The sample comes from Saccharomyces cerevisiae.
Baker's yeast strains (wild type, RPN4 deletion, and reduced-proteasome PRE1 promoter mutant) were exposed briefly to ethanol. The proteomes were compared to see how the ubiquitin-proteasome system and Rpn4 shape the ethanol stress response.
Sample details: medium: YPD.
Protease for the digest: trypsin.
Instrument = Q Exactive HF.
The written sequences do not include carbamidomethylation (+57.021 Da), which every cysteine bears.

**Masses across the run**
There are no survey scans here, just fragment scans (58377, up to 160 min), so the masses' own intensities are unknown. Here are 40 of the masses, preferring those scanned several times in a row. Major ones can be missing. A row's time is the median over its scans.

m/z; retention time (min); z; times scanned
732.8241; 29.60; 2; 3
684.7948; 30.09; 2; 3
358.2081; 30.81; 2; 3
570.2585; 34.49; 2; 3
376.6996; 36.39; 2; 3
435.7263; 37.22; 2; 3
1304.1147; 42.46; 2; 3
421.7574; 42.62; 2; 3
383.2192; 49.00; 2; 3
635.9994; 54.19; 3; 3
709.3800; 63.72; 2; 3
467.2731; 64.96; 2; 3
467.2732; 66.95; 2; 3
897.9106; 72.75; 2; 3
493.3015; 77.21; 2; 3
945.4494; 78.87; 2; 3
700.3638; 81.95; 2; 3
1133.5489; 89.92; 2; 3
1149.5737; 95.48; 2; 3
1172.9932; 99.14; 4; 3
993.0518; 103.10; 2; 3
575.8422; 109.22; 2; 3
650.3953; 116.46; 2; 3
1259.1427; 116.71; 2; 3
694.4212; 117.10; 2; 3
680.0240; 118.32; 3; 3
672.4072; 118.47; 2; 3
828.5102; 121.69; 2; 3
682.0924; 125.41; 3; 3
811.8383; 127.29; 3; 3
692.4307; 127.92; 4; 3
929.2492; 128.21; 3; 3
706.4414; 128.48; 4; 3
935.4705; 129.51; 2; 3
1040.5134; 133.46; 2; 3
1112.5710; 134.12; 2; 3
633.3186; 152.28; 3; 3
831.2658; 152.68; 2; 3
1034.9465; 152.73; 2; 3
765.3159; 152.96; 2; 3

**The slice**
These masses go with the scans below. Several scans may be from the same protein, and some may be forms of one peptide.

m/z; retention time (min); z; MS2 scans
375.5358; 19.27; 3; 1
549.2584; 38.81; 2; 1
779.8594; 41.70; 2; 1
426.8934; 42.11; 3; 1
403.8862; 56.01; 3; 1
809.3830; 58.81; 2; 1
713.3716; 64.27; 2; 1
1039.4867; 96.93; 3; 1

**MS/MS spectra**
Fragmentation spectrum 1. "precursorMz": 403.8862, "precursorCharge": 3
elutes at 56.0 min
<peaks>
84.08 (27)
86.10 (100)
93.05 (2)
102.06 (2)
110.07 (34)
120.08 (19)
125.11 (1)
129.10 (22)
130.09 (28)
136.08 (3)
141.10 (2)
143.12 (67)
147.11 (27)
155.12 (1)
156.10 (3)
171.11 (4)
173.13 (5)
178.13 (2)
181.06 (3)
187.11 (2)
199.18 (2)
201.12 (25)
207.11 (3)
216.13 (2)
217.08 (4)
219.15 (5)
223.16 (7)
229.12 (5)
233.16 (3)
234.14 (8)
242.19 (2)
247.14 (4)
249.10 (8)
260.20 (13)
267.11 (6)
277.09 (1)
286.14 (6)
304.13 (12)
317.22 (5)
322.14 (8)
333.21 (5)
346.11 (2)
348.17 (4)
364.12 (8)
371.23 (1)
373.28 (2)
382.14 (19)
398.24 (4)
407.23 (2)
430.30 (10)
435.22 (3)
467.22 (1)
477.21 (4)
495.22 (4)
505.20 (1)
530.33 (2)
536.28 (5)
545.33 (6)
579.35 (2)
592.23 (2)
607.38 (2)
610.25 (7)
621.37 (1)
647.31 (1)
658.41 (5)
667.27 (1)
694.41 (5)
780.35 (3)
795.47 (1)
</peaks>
Top hit: GIDEHIDLGIK
Estimated probability: 99%
Not ruled out: none found
Annotated peaks: 147.11 = y1 | 260.20 = y2 | 317.22 = y3 | 430.30 = y4 | 545.33 = y5 | 658.41 = y6 | 795.47 = y7 | 398.24 = y7 2+ | 171.11 = b2 | 286.14 = b3 | 780.35 = b7 | 129.10 = y1-H2O | 130.09 = y1-NH3 | 242.19 = y2-H2O | 647.31 = b6-H2O | 143.12 = a2 | 201.12 = int ID-CO | 229.12 = int ID | 249.10 = int EH-H2O | 267.11 = int EH | 364.12 = int DEH-H2O | 382.14 = int DEH | 495.22 = int IDEH | 84.08 = imm. K-NH3 | 86.10 = imm. L/I | 102.06 = imm. E | 110.07 = imm. H

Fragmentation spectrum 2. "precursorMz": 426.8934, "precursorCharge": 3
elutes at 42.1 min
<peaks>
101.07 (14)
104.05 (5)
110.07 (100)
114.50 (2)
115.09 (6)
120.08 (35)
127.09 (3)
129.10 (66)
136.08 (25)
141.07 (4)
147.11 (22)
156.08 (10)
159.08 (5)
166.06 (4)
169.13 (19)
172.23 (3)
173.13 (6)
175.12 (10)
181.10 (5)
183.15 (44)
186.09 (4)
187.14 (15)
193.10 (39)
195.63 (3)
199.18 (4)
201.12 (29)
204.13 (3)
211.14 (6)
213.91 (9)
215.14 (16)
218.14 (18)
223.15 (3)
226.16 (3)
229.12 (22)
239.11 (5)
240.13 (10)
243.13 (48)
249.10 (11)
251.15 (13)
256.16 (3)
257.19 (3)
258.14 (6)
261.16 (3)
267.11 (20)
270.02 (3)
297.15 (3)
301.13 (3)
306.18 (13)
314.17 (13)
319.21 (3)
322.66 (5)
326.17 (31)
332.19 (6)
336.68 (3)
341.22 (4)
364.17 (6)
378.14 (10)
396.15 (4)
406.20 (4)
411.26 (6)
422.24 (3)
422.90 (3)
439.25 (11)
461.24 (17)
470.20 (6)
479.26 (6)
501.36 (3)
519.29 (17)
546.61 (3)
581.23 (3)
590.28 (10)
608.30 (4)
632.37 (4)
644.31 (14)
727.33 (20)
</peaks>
Top hit: PLDLIHEEGQK
Estimated probability: 99%
Not ruled out: none found
Annotated peaks: 147.11 = y1 | 332.19 = y3 | 461.24 = y4 | 590.28 = y5 | 727.33 = y6 | 364.17 = y6 2+ | 211.14 = b2 | 326.17 = b3 | 439.25 = b4 | 129.10 = y1-H2O | 258.14 = y2-NH3 | 183.15 = a2 | 411.26 = a4 | 378.14 = int HEE-H2O | 396.15 = int HEE | 479.26 = int DLIH | 101.07 = imm. Q | 110.07 = imm. H

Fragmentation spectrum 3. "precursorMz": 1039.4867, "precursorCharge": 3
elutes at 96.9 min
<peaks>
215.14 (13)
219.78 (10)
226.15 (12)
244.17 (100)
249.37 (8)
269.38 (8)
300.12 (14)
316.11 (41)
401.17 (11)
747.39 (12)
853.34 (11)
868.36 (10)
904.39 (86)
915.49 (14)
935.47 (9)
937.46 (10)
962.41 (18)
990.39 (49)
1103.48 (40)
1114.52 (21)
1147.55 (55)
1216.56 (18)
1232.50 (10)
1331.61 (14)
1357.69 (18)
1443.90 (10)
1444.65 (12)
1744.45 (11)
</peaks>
Top hit: DEAFFENHIINNWEPLPDSTTSSLDPK
Estimated probability: 90%
Not ruled out: none found
Annotated peaks: 244.17 = y2 | 747.39 = y7 | 935.47 = y9 | 1147.55 = y11 | 1357.69 = y13 | 316.11 = b3 | 853.34 = b7 | 990.39 = b8 | 1103.48 = b9 | 1216.56 = b10 | 1444.65 = b12 | 226.15 = y2-H2O | 962.41 = a8 | 300.12 = int PDS | 401.17 = int PDST

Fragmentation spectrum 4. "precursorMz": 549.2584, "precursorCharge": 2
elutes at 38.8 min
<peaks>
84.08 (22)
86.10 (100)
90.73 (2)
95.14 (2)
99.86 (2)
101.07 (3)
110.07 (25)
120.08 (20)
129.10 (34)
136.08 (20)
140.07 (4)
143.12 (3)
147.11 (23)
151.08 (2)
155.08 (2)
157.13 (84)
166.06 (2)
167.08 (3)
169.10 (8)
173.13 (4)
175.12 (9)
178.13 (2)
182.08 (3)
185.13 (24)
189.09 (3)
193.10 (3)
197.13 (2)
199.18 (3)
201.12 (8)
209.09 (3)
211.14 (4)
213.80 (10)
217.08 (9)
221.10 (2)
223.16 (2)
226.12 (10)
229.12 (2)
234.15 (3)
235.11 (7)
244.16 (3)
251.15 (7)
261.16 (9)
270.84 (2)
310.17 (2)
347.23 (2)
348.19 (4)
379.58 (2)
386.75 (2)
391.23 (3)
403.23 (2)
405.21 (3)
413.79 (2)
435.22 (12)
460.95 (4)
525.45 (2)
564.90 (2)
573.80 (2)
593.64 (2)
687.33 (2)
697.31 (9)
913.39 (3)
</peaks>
Top hit: AITDFDSSNK
Estimated probability: 99%
Not ruled out: none found
Annotated peaks: 147.11 = y1 | 261.16 = y2 | 348.19 = y3 | 435.22 = y4 | 697.31 = y6 | 913.39 = y8 | 185.13 = b2 | 129.10 = y1-H2O | 157.13 = a2 | 189.09 = int TD-CO | 217.08 = int TD | 84.08 = imm. K-NH3 | 86.10 = imm. L/I | 120.08 = imm. F

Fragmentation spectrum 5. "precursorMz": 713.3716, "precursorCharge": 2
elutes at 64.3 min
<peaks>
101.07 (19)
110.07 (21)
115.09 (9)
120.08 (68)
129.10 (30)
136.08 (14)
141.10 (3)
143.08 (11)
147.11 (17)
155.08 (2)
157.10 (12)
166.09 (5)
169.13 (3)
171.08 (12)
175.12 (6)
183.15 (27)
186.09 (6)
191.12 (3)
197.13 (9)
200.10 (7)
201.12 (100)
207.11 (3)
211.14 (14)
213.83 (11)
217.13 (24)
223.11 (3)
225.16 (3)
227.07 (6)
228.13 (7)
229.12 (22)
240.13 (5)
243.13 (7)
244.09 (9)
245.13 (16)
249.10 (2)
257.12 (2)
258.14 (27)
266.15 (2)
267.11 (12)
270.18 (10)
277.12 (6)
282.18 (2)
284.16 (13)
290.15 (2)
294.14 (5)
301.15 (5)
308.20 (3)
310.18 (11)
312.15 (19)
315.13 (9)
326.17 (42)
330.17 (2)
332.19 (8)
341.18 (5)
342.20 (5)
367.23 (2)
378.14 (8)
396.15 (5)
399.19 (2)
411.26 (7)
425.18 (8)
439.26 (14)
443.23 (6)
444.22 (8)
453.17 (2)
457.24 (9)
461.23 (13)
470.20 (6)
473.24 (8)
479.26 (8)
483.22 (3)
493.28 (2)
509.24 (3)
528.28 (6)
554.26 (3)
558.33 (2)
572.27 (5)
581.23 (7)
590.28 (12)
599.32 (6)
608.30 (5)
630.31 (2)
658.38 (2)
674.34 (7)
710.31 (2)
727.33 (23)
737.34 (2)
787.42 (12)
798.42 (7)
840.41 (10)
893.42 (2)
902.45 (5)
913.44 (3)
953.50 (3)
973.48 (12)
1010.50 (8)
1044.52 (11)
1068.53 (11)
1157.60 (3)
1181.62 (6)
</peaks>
Compared with scan 2, this peptide measures about 147.07 Da heavier. The peaks in common include scan 2's y1, y3, y4, y5 and y6. Moved by the same mass: scan 2's b3 to 473.24 (b4 here).
Top hit: FPLDLIHEEGQK
Estimated probability: 99%
Not ruled out: none found
Annotated peaks: 147.11 = y1 | 332.19 = y3 | 461.23 = y4 | 590.28 = y5 | 727.33 = y6 | 840.41 = y7 | 953.50 = y8 | 1068.53 = y9 | 1181.62 = y10 | 245.13 = b2 | 473.24 = b4 | 129.10 = y1-H2O | 258.14 = y2-NH3 | 443.23 = y4-H2O | 572.27 = y5-H2O | 710.31 = y6-NH3 | 217.13 = a2 | 315.13 = int EGQ | 326.17 = int PLD | 342.20 = int LDL | 378.14 = int HEE-H2O | 396.15 = int HEE | 439.26 = int PLDL | 453.17 = int HEEG | 479.26 = int DLIH | 493.28 = int LIHE | 509.24 = int IHEE | 101.07 = imm. Q | 110.07 = imm. H | 120.08 = imm. F

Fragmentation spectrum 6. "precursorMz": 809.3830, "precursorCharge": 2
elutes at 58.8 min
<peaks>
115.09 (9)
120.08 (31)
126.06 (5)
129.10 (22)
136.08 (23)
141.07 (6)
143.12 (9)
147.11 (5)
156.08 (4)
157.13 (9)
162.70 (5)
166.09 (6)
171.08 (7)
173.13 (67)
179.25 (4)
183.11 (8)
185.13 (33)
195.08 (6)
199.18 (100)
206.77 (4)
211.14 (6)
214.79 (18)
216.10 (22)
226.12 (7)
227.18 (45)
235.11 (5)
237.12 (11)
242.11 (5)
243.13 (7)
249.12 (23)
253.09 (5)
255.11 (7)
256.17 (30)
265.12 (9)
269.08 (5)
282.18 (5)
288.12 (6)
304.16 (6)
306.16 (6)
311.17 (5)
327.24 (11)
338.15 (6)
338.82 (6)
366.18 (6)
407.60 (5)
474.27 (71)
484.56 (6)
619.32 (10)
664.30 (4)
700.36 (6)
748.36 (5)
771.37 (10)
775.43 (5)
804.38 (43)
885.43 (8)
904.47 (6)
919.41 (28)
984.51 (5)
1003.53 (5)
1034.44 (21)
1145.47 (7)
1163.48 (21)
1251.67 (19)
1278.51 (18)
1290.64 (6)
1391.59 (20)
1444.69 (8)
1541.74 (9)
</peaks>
Top hit: IILDEDDTNDGIER
Estimated probability: 99%
Not ruled out: none found
Annotated peaks: 304.16 = y2 | 474.27 = y4 | 804.38 = y7 | 919.41 = y8 | 1034.44 = y9 | 1163.48 = y10 | 1278.51 = y11 | 1391.59 = y12 | 227.18 = b2 | 1145.47 = y10-H2O | 199.18 = a2

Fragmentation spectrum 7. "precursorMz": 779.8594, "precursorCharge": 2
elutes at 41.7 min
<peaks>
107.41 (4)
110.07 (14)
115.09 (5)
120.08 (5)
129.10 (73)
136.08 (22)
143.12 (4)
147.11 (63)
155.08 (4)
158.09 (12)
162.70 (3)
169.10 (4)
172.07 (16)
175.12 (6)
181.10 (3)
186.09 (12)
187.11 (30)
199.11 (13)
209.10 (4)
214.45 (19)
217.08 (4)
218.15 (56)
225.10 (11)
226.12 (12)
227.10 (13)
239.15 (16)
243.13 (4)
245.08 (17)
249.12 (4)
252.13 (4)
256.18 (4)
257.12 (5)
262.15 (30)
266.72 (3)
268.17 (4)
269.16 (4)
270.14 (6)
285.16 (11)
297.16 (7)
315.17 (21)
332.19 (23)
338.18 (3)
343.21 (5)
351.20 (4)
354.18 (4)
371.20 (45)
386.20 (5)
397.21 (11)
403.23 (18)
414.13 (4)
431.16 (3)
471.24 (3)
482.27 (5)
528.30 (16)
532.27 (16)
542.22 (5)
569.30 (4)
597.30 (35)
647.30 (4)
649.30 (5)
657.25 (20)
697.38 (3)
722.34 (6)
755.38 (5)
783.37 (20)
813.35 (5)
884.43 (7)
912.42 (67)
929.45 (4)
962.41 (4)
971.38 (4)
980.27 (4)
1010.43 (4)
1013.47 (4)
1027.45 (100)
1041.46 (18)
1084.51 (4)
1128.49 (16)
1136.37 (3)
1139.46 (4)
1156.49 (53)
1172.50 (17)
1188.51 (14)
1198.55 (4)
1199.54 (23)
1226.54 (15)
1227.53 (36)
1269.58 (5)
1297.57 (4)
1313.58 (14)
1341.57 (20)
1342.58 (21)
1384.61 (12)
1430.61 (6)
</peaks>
Top hit: unidentified

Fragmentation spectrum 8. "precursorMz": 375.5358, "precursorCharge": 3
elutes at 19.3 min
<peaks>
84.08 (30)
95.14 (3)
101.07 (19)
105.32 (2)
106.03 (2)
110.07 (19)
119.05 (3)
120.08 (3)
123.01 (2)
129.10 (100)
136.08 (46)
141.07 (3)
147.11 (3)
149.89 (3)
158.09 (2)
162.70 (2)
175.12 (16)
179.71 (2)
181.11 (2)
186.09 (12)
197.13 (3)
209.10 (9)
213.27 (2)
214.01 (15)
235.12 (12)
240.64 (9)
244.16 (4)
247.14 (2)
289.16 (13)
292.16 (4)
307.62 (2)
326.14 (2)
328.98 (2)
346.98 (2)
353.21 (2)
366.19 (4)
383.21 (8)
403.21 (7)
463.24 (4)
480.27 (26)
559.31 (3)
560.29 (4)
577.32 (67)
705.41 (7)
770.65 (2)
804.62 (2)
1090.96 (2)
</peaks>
Top hit: AGGAYKPPHAR
Estimated probability: 99%
Not ruled out: none found
Annotated peaks: 175.12 = y1 | 383.21 = y3 | 480.27 = y4 | 240.64 = y4 2+ | 577.32 = y5 | 289.16 = y5 2+ | 705.41 = y6 | 353.21 = y6 2+ | 186.09 = b3 | 366.19 = y3-NH3 | 463.24 = y4-NH3 | 560.29 = y5-NH3 | 101.07 = a2 | 158.09 = a3 | 181.11 = int HA-CO | 209.10 = int HA | 235.12 = int PH | 292.16 = int YK | 403.21 = int PPHA | 84.08 = imm. K-NH3 | 110.07 = imm. H | 136.08 = imm. Y

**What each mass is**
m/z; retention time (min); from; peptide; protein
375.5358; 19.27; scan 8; AGGAYKPPHAR; YGR054W
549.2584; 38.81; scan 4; AITDFDSSNK; YGR054W
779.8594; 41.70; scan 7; unknown; -
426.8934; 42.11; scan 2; PLDLIHEEGQK; TIM50
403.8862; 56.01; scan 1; GIDEHIDLGIK; RPL11A (or a close relative)
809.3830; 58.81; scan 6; IILDEDDTNDGIER; RPC31
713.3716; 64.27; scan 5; FPLDLIHEEGQK; TIM50
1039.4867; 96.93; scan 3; DEAFFENHIINNWEPLPDSTTSSLDPK; YGR054W

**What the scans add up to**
- Scans 2 and 5: 2 peptides of Mitochondrial import inner membrane translocase subunit TIM50 (TIM50, Q02776). These scans cover residues 393-404 of its 476 residues.
- Scans 3, 4 and 8: 3 peptides of Eukaryotic translation initiation factor 2A (YGR054W, P53235). These scans cover residues 251-260, 442-468 and 504-514 of its 642 residues.